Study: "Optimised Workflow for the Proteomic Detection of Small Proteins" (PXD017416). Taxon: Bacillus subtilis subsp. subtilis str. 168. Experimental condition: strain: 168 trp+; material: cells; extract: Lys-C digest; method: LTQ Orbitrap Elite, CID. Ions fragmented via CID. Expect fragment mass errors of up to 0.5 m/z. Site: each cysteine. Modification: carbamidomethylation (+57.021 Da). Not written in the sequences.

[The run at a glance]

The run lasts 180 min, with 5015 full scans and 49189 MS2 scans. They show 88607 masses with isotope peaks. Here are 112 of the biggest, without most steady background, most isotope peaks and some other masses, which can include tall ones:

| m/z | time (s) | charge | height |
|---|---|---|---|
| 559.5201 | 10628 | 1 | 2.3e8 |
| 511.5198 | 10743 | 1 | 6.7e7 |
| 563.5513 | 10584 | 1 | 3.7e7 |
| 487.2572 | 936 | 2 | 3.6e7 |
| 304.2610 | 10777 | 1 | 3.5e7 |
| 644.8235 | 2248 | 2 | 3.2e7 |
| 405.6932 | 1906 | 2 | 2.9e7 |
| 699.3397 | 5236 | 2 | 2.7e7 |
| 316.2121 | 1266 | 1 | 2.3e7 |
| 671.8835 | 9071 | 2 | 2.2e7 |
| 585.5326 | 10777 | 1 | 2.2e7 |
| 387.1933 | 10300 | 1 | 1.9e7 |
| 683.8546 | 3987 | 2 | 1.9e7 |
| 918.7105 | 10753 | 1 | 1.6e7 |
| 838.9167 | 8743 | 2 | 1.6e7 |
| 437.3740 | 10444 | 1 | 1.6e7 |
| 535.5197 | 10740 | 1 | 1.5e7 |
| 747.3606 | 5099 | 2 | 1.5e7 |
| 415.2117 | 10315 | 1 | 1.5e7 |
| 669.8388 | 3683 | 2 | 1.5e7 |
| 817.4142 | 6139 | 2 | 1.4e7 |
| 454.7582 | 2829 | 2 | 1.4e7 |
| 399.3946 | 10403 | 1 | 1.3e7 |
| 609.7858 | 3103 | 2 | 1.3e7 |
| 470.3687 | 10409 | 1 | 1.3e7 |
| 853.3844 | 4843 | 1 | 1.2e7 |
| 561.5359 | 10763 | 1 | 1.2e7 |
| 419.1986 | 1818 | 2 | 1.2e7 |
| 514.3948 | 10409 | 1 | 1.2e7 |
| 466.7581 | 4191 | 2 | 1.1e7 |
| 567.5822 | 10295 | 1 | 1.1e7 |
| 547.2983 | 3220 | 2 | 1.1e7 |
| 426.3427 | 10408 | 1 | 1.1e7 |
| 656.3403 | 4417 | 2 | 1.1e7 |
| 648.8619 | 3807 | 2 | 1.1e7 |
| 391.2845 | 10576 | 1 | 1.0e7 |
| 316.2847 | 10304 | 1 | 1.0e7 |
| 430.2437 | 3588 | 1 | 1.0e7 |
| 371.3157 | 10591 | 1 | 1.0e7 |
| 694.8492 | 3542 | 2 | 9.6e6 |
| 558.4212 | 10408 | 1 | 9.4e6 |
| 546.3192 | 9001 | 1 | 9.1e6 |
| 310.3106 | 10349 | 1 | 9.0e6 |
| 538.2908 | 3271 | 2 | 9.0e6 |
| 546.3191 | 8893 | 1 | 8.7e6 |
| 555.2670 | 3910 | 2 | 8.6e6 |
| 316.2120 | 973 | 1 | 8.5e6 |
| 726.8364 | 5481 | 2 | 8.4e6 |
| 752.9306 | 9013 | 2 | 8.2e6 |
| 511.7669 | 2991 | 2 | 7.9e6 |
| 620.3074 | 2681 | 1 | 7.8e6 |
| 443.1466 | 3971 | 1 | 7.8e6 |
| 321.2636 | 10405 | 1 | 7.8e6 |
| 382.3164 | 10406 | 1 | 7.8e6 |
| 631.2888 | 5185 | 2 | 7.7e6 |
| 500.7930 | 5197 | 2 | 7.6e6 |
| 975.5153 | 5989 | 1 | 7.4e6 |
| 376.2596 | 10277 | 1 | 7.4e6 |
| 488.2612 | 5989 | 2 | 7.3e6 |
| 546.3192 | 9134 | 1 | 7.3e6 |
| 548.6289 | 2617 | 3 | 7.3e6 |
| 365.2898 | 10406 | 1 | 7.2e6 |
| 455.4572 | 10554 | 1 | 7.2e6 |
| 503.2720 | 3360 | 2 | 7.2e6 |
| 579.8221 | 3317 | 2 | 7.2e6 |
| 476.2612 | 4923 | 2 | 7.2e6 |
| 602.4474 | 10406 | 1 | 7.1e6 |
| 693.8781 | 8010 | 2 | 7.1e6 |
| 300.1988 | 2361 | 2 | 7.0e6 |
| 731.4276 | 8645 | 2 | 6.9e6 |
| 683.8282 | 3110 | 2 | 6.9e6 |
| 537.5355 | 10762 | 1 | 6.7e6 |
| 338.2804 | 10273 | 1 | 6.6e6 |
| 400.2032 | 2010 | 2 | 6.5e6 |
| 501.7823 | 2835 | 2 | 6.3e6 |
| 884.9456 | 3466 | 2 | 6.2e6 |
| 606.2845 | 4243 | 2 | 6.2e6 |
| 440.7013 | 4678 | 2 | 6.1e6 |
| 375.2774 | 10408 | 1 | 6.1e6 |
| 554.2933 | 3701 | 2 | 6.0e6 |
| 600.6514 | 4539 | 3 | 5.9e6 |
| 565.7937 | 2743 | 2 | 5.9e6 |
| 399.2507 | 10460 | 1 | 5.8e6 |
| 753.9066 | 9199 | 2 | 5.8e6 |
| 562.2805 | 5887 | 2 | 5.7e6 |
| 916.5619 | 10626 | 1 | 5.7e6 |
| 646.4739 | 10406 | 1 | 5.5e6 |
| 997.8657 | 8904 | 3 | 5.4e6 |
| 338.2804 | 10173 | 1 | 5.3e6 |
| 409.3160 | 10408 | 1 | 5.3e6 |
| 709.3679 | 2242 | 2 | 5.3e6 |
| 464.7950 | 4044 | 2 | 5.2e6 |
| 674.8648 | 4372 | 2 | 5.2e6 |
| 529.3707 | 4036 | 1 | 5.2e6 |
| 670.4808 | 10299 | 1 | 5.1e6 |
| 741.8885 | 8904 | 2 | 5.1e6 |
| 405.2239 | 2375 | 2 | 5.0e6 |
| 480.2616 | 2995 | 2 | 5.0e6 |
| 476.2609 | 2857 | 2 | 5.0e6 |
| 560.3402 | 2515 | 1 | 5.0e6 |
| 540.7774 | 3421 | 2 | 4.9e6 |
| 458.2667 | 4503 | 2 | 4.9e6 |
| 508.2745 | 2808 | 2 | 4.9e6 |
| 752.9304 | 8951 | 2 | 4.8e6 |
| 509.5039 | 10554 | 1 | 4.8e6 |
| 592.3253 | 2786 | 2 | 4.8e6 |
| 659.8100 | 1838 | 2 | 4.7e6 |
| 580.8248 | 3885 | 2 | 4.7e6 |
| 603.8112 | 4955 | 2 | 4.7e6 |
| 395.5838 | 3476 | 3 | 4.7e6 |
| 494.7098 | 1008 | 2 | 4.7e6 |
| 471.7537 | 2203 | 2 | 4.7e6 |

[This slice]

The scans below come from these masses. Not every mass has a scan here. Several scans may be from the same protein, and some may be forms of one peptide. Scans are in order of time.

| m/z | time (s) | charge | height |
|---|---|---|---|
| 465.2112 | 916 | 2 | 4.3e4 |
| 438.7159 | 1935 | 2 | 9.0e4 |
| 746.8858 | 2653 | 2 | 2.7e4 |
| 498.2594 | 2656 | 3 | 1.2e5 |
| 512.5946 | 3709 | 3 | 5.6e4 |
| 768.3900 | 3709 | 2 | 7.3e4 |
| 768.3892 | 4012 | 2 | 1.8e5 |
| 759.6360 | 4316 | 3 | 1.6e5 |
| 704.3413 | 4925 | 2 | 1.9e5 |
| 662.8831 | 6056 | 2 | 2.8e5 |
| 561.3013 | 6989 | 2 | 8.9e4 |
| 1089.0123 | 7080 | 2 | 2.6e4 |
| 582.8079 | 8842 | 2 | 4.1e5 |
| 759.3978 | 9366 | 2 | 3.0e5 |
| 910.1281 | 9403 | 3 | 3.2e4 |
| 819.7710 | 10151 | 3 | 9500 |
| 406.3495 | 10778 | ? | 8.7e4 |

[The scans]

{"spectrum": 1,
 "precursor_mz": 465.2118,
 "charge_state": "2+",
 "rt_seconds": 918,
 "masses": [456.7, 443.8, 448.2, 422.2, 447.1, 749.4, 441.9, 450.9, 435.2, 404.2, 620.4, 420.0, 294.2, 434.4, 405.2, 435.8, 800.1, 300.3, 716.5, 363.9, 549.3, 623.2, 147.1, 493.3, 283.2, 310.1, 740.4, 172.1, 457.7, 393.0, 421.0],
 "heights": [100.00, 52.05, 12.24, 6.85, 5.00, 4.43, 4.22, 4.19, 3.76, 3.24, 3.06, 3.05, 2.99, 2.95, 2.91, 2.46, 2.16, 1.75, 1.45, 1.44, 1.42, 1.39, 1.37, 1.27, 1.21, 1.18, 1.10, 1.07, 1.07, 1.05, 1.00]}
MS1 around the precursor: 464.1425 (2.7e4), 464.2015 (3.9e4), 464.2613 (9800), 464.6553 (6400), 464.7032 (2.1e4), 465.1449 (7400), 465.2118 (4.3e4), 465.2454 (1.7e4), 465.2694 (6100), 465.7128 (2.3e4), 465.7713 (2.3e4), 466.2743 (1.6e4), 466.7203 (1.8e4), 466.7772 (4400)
Best hit: [+43.0058]-HEAEICK (moderate, 75%)
Source protein: Uncharacterized protein YqjE (yqjE, P54542), if the peptide is right
Fragment matches: 147.1: y1, 620.4: y5, 749.4: y6, 456.7: p-H2O++

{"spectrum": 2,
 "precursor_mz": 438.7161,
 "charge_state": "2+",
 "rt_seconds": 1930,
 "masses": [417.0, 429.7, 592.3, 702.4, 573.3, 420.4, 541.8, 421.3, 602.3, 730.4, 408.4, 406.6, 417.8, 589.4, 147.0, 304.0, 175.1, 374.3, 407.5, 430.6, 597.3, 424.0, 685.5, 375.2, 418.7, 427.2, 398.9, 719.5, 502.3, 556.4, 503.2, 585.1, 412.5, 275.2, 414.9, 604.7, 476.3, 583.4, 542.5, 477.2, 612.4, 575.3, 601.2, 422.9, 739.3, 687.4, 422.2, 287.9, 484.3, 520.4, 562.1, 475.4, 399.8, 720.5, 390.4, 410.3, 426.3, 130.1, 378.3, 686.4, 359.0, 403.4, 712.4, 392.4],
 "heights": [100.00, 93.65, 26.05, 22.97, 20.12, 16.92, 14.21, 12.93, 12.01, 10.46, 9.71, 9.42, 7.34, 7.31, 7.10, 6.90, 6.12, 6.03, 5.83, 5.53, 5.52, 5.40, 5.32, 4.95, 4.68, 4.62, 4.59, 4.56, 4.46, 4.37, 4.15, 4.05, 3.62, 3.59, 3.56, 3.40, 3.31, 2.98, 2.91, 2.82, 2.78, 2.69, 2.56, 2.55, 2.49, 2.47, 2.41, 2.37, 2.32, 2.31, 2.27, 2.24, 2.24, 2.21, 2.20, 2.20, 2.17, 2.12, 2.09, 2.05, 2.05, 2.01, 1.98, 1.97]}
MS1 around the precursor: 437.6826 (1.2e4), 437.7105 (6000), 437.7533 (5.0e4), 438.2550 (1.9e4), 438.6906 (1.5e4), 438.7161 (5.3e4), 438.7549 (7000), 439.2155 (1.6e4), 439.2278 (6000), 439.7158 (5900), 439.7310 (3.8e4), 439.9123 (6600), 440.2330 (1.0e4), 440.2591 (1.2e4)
Best hit: [+43.0058]-MEAQVQK (high, 90%)
Source protein: Uncharacterized protein YqjE (yqjE, P54542)
Fragment matches: 275.2: y2, 374.3: y3, 502.3: y4, 573.3: y5, 702.4: y6, 175.1: b1, 304.0: b2, 375.2: b3, 602.3: b5, 730.4: b6, 712.4: b6-H2O, 429.7: p-H2O++

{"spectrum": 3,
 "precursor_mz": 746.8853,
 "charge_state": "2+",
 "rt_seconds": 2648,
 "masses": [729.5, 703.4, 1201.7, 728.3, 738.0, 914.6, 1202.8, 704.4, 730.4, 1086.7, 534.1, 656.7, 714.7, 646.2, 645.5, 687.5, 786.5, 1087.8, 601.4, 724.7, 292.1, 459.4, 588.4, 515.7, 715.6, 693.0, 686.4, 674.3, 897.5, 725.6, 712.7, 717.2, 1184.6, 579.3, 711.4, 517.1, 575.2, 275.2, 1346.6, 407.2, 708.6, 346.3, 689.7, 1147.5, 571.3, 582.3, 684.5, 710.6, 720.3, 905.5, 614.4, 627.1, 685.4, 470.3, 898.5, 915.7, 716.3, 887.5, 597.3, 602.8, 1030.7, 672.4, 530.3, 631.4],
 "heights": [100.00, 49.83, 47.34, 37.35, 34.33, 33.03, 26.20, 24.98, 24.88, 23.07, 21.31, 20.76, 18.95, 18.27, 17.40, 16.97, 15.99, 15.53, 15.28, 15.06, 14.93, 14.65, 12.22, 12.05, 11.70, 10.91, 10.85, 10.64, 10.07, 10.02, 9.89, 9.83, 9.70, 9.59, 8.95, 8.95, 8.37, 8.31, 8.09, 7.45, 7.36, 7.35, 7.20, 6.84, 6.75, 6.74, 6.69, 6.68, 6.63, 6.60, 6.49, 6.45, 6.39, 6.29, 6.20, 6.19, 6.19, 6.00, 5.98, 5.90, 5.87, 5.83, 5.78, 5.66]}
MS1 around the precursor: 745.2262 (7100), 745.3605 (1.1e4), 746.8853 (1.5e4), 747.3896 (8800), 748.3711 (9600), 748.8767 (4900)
Best hit: YQDGDQVVEIAKK (very high, 99%)
Source protein: Uncharacterized protein YqjE (yqjE, P54542)
Fragment matches: 346.3: y3, 459.4: y4, 588.4: y5, 687.5: y6, 786.5: y7, 914.6: y8, 1086.7: y10, 1201.7: y11, 601.4: y11++, 292.1: b2, 407.2: b3, 579.3: b5, 905.5: b8, 1147.5: b10, 1346.6: b12, 571.3: y5-NH3, 897.5: y8-NH3, 1184.6: y11-NH3, 887.5: b8-H2O, 275.2: y2 or b2-NH3, 738.0: p-H2O++, 898.5: y8-NH3 M+1, 915.7: y8 M+1, 1087.8: y10 M+1, 1202.8: y11 M+1

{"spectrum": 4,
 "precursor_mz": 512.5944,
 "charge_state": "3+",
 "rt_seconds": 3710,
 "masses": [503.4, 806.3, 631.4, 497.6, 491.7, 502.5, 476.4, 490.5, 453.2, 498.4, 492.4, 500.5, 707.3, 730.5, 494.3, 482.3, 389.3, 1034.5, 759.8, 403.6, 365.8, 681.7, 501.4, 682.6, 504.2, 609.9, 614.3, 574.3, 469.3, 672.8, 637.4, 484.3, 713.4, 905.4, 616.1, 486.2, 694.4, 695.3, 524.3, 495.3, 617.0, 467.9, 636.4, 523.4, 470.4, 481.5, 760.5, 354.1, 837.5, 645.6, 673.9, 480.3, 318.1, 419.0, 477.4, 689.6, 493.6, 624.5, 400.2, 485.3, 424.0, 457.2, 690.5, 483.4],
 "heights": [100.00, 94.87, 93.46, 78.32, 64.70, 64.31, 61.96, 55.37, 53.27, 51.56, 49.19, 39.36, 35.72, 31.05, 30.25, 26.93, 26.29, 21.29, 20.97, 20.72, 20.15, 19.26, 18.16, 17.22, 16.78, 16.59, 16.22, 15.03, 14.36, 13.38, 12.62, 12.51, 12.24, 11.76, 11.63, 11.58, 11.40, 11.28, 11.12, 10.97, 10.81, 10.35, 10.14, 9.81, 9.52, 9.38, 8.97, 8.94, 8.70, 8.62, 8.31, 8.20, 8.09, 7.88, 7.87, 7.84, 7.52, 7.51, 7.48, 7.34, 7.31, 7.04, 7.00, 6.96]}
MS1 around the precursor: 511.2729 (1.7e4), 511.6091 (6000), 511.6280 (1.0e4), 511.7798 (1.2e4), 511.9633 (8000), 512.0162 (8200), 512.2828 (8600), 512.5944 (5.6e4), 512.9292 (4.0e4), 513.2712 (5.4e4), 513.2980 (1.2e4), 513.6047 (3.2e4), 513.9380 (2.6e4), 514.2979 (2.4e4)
Against scan 3, the neutral mass is about 43.01 Da heavier. The peaks in common include that scan's b8. Moved by the same mass: that scan's y3 to 389.3, y4 to 502.5, y5 to 631.4, y6 to 730.5.
Best hit: YQDGDQVVEIAK[+43.0058]K (high, 90%)
Source protein: Uncharacterized protein YqjE (yqjE, P54542)
Fragment matches: 389.3: y3, 502.5: y4, 631.4: y5, 730.5: y6, 365.8: y6++, 707.3: b6, 806.3: b7, 905.4: b8, 453.2: b8++, 1034.5: b9, 574.3: b10++, 609.9: b11++, 713.4: y6-NH3

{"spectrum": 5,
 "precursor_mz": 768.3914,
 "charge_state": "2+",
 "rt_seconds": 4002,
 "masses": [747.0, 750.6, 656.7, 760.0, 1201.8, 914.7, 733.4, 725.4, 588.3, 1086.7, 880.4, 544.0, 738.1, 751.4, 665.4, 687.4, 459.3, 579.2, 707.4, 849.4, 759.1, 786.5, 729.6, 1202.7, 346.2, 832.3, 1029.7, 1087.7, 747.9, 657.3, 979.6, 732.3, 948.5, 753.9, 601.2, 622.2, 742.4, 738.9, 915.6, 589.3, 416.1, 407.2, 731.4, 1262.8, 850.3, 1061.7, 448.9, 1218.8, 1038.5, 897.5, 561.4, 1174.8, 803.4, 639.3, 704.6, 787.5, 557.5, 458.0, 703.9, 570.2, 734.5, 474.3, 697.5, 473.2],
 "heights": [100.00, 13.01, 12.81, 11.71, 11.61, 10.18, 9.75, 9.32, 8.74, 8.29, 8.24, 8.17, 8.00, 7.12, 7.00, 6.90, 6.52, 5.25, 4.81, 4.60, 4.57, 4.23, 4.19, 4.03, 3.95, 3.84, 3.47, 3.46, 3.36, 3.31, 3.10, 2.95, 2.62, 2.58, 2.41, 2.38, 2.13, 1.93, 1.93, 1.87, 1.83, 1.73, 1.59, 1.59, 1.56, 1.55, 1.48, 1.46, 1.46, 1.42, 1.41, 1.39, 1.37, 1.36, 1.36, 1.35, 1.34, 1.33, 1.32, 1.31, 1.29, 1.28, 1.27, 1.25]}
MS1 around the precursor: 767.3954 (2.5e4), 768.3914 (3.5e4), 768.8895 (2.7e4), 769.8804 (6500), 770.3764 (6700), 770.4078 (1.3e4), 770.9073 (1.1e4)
Compared with scan 3, the neutral mass is about 43.01 Da heavier. The peaks in common include that scan's y3, y4, y5, y6, y7, y8, y10 and y11. Moved by the same mass: scan 3's b5 to 622.2, b8 to 948.5.
Best hit: [+43.0058]-YQDGDQVVEIAKK (high, 90%)
Source protein: Uncharacterized protein YqjE (yqjE, P54542)
Fragment matches: 346.2: y3, 459.3: y4, 588.3: y5, 687.4: y6, 786.5: y7, 914.7: y8, 1029.7: y9, 1086.7: y10, 544.0: y10++, 1201.8: y11, 665.4: y12++, 622.2: b5, 849.4: b7, 948.5: b8, 656.7: y12-H2O++, 732.3: b6-H2O, 733.4: b6-NH3, 832.3: b7-NH3, 589.3: y5 M+1, 734.5: b6-NH3 M+1, 787.5: y7 M+1, 850.3: b7 M+1, 915.6: y8 M+1, 1087.7: y10 M+1, 1202.7: y11 M+1

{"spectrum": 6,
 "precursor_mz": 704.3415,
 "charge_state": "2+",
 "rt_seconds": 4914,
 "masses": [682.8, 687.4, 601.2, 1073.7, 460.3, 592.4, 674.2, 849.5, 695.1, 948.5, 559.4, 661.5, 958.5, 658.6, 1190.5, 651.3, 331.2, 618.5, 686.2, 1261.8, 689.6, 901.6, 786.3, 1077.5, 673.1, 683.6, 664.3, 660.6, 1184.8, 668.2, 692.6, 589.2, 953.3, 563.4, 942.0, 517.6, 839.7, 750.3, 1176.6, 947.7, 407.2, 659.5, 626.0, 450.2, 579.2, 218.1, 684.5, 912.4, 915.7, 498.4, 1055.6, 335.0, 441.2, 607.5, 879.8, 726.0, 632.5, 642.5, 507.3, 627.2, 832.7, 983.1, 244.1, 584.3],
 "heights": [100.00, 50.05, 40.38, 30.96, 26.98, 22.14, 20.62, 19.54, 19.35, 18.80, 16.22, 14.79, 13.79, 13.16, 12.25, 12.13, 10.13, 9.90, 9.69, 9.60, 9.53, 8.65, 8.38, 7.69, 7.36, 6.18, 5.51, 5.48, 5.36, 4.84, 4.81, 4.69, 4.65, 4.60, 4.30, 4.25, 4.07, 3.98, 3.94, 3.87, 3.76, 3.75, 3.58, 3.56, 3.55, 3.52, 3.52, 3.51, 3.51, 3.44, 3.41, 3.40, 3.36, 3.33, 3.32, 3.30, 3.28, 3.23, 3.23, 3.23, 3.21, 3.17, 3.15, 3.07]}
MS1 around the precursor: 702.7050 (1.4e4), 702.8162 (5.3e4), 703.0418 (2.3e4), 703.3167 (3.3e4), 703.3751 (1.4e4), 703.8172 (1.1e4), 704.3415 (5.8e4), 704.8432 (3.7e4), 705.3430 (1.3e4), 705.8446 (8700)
Compared with scan 5, the neutral mass is about 128.10 Da lighter. Shared peaks include that scan's b7 and b8. Moved by the same mass: scan 5's y3 to 218.1 (y2 here), y4 to 331.2 (y3 here), y5 to 460.3 (y4 here), y6 to 559.4 (y5 here), y7 to 658.6 (y6 here).
Best hit: [+43.0058]-YQDGDQVVEIAK (high, 90%)
Source protein: Uncharacterized protein YqjE (yqjE, P54542)
Fragment matches: 218.1: y2, 331.2: y3, 460.3: y4, 559.4: y5, 658.6: y6, 786.3: y7, 901.6: y8, 958.5: y9, 1073.7: y10, 601.2: y11++, 335.0: b2, 450.2: b3, 507.3: b4, 750.3: b6, 849.5: b7, 948.5: b8, 1077.5: b9, 1190.5: b10, 1261.8: b11, 1055.6: y10-H2O, 1184.8: y11-NH3, 592.4: y11-H2O++, 659.5: y6 M+1

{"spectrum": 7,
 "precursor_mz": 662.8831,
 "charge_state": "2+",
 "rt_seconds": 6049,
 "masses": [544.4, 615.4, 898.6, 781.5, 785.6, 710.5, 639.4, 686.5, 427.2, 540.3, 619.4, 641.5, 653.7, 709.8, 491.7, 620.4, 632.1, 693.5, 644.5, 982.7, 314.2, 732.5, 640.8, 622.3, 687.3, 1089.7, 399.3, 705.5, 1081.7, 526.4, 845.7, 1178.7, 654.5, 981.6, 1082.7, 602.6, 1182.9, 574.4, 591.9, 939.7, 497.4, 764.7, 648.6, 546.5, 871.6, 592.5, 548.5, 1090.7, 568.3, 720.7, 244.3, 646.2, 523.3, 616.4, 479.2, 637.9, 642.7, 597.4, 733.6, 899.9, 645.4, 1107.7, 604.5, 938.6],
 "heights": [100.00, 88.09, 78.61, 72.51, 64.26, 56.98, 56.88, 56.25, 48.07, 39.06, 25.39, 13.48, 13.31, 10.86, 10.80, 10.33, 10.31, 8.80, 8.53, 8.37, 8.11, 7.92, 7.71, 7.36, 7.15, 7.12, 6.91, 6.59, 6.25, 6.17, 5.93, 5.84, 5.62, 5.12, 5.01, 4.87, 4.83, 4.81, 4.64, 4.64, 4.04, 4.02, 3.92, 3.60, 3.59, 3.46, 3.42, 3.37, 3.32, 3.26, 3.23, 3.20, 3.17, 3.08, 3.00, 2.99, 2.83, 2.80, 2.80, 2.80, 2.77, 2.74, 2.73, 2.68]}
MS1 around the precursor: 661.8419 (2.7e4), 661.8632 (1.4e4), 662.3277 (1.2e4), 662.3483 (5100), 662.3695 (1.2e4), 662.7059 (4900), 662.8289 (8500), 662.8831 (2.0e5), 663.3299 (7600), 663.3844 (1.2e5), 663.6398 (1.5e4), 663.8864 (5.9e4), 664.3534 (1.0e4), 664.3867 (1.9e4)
Best hit: [+43.0058]-VGNIIVAAPTQAK (high, 90%)
Source protein: Uncharacterized protein YqjE (yqjE, P54542)
Fragment matches: 544.4: y5, 615.4: y6, 686.5: y7, 785.6: y8, 898.6: y9, 591.9: y12++, 314.2: b3, 427.2: b4, 540.3: b5, 639.4: b6, 710.5: b7, 781.5: b8, 1178.7: b12, 526.4: y5-H2O, 597.4: y6-H2O, 523.3: b5-NH3, 693.5: b7-NH3, 1089.7: b11-H2O, 399.3: a4, 653.7: p-H2O++, 616.4: y6 M+1, 687.3: y7 M+1

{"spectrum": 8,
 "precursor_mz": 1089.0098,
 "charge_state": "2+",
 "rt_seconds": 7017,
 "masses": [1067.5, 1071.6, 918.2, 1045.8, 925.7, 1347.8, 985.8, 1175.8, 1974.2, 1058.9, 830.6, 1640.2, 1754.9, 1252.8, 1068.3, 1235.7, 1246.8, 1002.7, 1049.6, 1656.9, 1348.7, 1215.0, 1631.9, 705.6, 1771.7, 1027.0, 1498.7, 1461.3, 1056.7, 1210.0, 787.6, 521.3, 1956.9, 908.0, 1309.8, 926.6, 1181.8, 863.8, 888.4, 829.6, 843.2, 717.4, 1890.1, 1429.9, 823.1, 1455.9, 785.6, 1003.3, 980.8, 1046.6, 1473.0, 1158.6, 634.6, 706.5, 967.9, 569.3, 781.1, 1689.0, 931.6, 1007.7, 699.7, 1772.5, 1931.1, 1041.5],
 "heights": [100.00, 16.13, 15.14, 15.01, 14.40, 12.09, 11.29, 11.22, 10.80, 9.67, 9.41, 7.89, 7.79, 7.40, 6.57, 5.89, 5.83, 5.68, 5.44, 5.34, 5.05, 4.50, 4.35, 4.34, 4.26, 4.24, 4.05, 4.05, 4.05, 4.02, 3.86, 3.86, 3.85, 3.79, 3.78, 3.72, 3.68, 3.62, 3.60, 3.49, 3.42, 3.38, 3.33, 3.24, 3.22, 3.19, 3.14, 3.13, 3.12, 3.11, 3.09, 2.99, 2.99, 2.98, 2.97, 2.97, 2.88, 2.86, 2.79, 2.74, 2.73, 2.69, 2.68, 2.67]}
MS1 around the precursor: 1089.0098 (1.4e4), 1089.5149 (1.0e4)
Best hit: [+43.0058]-ALDRSMITASYGYALDSDGK (moderate, 80%)
Source protein: Uncharacterized protein YqjE (yqjE, P54542), if the peptide is right
Fragment matches: 521.3: y5, 634.6: y6, 705.6: y7, 925.7: y9, 1175.8: y11, 1246.8: y12, 1347.8: y13, 918.2: y17++, 717.4: b6, 830.6: b7, 931.6: b8, 1002.7: b9, 1252.8: b11, 1309.8: b12, 1473.0: b13, 1656.9: b15, 1974.2: b18, 1158.6: y11-NH3, 985.8: b9-NH3, 1235.7: b11-NH3, 1455.9: b13-NH3, 1754.9: b16-NH3, 1071.6: y10-NH3 or b10-H2O, 926.6: y9 M+1, 1348.7: y13 M+1

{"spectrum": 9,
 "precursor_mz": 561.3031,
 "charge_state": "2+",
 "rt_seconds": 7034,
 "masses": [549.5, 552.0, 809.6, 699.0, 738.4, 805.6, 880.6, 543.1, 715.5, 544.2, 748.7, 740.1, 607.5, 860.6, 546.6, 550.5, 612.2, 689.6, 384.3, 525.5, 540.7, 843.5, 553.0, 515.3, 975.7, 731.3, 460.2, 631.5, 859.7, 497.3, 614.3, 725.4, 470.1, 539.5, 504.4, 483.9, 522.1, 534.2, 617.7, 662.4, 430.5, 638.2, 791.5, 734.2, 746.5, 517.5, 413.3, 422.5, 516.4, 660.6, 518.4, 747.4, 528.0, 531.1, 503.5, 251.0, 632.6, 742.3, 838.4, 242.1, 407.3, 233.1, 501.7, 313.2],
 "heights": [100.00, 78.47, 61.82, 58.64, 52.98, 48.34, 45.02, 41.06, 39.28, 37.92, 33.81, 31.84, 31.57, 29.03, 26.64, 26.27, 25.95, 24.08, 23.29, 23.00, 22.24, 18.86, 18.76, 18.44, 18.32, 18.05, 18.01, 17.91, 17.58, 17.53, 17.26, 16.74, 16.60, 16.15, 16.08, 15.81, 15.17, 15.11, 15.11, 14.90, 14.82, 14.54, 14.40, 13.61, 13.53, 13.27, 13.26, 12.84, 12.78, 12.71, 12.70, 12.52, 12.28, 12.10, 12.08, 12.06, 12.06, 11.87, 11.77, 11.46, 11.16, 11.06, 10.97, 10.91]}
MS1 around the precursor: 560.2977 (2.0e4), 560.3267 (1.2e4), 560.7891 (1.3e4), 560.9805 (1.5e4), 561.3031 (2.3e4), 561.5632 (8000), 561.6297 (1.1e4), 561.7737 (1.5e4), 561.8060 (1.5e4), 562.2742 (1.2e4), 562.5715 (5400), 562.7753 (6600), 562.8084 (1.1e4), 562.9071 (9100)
Best hit: AGLAAMFEAIK (very high, 99%)
Source protein: Uncharacterized protein YqjE (yqjE, P54542)
Fragment matches: 607.5: y5, 738.4: y6, 809.6: y7, 880.6: y8, 313.2: b4, 384.3: b5, 515.3: b6, 662.4: b7, 791.5: b8, 497.3: b6-H2O or y9++, 975.7: b10 or y9-H2O

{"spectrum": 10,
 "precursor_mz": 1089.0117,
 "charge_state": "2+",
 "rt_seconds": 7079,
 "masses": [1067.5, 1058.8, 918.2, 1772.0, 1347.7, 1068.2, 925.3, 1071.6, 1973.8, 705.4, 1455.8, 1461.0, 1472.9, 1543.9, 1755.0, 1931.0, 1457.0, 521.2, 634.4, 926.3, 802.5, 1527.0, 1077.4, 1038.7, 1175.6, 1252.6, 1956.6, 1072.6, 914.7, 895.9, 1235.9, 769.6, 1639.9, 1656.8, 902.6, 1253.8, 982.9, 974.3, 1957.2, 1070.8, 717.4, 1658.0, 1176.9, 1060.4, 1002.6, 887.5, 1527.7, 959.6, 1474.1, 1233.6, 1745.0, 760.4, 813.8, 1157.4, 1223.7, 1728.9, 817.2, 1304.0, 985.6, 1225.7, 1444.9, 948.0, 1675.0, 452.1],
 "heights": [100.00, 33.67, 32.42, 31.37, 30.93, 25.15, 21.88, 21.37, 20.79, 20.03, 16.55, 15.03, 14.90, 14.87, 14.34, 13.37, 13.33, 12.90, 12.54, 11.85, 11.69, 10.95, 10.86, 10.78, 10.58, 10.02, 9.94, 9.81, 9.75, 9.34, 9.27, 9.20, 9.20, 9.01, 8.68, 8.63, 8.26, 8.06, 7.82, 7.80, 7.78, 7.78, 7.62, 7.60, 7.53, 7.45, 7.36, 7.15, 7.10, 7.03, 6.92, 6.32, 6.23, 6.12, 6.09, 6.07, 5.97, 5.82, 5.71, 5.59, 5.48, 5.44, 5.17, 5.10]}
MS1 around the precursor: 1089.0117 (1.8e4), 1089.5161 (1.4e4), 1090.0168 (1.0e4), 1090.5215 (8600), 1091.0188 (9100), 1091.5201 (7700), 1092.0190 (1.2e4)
Best hit: [+43.0058]-ALDRSMITASYGYALDSDGK (high, 85%)
Source protein: Uncharacterized protein YqjE (yqjE, P54542)
Fragment matches: 521.2: y5, 634.4: y6, 705.4: y7, 925.3: y9, 1175.6: y11, 1347.7: y13, 1461.0: y14, 918.2: y17++, 717.4: b6, 1002.6: b9, 1252.6: b11, 1472.9: b13, 1543.9: b14, 1656.8: b15, 1772.0: b16, 1973.8: b18, 914.7: b8-NH3, 985.6: b9-NH3, 1455.8: b13-NH3, 1639.9: b15-NH3, 1755.0: b16-NH3, 802.5: a7, 1444.9: a13, 1071.6: b10-H2O or y10-NH3, 926.3: y9 M+1, 1253.8: b11 M+1, 1474.1: b13 M+1

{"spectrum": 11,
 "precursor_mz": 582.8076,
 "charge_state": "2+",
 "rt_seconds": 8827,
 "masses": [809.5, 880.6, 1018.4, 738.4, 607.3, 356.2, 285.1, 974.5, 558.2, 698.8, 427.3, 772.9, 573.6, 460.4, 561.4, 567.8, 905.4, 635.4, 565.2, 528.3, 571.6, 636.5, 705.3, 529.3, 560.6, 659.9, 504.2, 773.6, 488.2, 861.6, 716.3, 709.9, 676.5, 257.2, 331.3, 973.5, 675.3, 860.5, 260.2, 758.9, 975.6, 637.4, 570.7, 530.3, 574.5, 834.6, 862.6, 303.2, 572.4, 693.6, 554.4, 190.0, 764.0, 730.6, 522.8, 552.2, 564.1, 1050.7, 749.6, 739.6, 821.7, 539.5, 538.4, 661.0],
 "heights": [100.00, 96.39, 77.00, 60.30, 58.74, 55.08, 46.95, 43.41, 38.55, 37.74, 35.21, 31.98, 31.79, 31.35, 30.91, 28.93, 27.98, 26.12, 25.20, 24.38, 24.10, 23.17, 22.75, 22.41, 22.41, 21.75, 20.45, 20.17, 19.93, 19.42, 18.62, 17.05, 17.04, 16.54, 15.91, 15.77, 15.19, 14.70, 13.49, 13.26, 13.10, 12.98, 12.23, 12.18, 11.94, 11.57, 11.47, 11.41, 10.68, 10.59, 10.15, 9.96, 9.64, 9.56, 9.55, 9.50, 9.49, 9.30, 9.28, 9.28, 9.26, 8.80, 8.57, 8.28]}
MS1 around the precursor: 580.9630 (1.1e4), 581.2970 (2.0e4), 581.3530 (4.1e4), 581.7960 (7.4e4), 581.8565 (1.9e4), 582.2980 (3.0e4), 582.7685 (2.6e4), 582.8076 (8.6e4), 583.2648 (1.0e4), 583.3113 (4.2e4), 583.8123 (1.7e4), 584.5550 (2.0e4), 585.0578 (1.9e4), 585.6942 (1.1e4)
Compared with scan 9, this peptide measures about 43.01 Da heavier. Shared peaks include that scan's y5, y6, y7 and y8. Moved by the same mass: that scan's b4 to 356.2, b5 to 427.3, b6 to 558.2, b7 to 705.3.
Best hit: [+43.0058]-AGLAAMFEAIK (high, 90%)
Source protein: Uncharacterized protein YqjE (yqjE, P54542)
Fragment matches: 260.2: y2, 331.3: y3, 460.4: y4, 607.3: y5, 738.4: y6, 809.5: y7, 880.6: y8, 1050.7: y10, 285.1: b3, 356.2: b4, 427.3: b5, 558.2: b6, 705.3: b7, 905.4: b9, 1018.4: b10, 257.2: a3, 573.6: p-H2O++, 739.6: y6 M+1

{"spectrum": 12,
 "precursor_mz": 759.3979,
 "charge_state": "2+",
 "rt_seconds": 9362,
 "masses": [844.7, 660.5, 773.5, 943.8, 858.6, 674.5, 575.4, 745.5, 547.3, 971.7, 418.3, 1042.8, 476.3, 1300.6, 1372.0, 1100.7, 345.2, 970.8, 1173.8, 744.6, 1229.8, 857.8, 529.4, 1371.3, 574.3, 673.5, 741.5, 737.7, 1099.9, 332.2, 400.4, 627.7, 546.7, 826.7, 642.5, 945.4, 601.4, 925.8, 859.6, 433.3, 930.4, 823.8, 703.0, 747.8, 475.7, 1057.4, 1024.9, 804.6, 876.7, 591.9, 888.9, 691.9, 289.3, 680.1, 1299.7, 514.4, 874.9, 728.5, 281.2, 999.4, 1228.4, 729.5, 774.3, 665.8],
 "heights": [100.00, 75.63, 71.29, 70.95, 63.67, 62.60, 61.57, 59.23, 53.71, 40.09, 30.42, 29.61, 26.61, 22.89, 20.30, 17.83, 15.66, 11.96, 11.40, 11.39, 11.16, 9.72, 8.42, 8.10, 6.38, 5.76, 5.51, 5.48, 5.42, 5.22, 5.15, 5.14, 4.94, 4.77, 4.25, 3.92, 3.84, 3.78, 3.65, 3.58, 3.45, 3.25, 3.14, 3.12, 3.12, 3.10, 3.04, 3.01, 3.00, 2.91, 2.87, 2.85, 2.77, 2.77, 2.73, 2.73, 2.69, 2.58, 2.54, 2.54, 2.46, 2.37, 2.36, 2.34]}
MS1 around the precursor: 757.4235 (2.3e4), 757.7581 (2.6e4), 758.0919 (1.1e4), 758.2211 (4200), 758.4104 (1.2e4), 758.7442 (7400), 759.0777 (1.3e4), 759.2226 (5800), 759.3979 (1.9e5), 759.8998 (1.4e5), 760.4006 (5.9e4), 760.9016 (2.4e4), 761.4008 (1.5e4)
Best hit: [+43.0058]-TAEMVVAIIEEAAK (high, 90%)
Source protein: Uncharacterized protein YqjE (yqjE, P54542)
Fragment matches: 289.3: y3, 418.3: y4, 547.3: y5, 660.5: y6, 773.5: y7, 844.7: y8, 943.8: y9, 1042.8: y10, 1173.8: y11, 345.2: b3, 476.3: b4, 575.4: b5, 674.5: b6, 745.5: b7, 858.6: b8, 971.7: b9, 1100.7: b10, 1229.8: b11, 1300.6: b12, 1372.0: b13, 400.4: y4-H2O, 529.4: y5-H2O, 642.5: y6-H2O, 826.7: y8-H2O, 925.8: y9-H2O, 728.5: b7-NH3, 859.6: b8 M+1

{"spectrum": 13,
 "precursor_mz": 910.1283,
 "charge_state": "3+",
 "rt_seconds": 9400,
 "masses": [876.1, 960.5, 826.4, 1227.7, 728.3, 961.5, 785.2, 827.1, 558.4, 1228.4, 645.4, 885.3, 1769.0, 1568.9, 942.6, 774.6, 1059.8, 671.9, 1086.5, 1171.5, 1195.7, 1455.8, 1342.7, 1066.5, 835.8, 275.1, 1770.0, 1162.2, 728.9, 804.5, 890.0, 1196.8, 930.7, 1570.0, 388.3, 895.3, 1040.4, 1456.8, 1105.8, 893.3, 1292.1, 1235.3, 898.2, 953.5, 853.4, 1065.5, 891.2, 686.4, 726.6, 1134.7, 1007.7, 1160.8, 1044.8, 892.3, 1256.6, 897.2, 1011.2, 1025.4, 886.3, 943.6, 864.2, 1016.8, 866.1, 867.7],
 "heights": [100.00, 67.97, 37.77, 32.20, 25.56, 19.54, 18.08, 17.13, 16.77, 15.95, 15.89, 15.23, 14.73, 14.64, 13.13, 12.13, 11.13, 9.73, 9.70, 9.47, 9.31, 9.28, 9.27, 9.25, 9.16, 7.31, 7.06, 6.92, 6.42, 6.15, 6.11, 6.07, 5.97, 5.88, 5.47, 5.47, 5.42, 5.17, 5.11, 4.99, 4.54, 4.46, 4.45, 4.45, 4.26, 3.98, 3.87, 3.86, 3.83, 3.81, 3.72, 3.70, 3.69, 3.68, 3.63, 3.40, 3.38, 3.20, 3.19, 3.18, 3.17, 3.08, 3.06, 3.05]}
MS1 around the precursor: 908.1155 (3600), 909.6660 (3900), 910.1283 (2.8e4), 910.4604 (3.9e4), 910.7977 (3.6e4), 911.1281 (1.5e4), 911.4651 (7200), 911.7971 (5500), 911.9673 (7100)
Best hit: [+43.0058]-EENIEHGTIEFIITVGEESGLIGAK (low, 45%)
Source protein: Uncharacterized protein YqjE (yqjE, P54542), if the peptide is right
Fragment matches: 275.1: y3, 558.4: y6, 645.4: y7, 774.6: y8, 960.5: y10, 1059.8: y11, 1160.8: y12, 953.5: b8, 1066.5: b9, 1195.7: b10, 1342.7: b11, 671.9: b11++, 1455.8: b12, 1568.9: b13, 785.2: b13++, 835.8: b14++, 1769.0: b15, 885.3: b15++, 1086.5: b19++, 1171.5: b21++, 1227.7: b22++, 942.6: y10-H2O, 826.4: b14-H2O++, 876.1: b15-H2O++, 1105.8: b20-H2O++, 1162.2: b21-H2O++, 728.3: b12++ or y21-H2O+++, 961.5: y10 M+1, 1196.8: b10 M+1, 1456.8: b12 M+1, 1570.0: b13 M+1, 1770.0: b15 M+1

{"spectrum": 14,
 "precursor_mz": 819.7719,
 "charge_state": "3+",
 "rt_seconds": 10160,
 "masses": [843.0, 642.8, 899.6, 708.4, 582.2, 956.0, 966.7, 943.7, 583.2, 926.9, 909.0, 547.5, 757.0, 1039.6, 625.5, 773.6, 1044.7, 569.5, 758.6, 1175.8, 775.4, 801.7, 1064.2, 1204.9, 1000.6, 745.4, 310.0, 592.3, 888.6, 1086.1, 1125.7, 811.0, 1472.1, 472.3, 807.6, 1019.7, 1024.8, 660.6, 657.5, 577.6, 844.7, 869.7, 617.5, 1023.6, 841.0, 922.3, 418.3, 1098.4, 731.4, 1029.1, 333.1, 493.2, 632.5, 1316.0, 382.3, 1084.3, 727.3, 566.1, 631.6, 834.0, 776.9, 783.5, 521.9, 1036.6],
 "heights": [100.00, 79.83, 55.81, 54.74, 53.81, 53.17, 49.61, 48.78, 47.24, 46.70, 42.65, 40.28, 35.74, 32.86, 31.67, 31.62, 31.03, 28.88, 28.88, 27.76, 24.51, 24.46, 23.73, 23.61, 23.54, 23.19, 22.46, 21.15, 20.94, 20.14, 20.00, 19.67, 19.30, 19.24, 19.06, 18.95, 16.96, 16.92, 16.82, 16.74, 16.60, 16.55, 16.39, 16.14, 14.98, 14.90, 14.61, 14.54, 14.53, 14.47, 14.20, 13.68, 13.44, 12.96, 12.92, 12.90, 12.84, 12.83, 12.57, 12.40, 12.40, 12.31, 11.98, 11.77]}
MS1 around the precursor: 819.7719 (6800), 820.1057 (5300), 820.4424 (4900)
Best hit: no peptide assigned

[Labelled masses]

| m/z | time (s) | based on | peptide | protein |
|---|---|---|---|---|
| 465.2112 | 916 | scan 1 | [+43.0058]-HEAEICK (uncertain) | yqjE, if the peptide is right |
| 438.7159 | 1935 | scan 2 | [+43.0058]-MEAQVQK | yqjE |
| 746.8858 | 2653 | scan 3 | YQDGDQVVEIAKK | yqjE |
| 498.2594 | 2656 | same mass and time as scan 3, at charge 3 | YQDGDQVVEIAKK | yqjE |
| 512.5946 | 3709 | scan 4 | YQDGDQVVEIAK[+43.0058]K | yqjE |
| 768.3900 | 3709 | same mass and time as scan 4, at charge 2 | YQDGDQVVEIAK[+43.0058]K | yqjE |
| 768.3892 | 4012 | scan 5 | [+43.0058]-YQDGDQVVEIAKK | yqjE |
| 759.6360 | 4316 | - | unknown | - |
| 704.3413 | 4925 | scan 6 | [+43.0058]-YQDGDQVVEIAK | yqjE |
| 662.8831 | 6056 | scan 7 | [+43.0058]-VGNIIVAAPTQAK | yqjE |
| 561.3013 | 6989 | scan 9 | AGLAAMFEAIK | yqjE |
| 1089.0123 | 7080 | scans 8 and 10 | [+43.0058]-ALDRSMITASYGYALDSDGK | yqjE |
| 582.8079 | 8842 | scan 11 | [+43.0058]-AGLAAMFEAIK | yqjE |
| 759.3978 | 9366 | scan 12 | [+43.0058]-TAEMVVAIIEEAAK | yqjE |
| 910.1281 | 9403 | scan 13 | [+43.0058]-EENIEHGTIEFIITVGEESGLIGAK (only a guess) | yqjE, if the peptide is right |
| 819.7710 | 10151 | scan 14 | unknown | - |
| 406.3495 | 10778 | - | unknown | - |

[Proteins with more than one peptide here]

- Scans 2, 3, 4, 5, 6, 7, 9, 10, 11 and 12: 7 peptides of Uncharacterized protein YqjE (yqjE, P54542). These scans cover residues 109-119, 148-180, 256-262, 291-303 and 358-371 of its 371 residues. Scans 1, 8 and 13 may belong here too.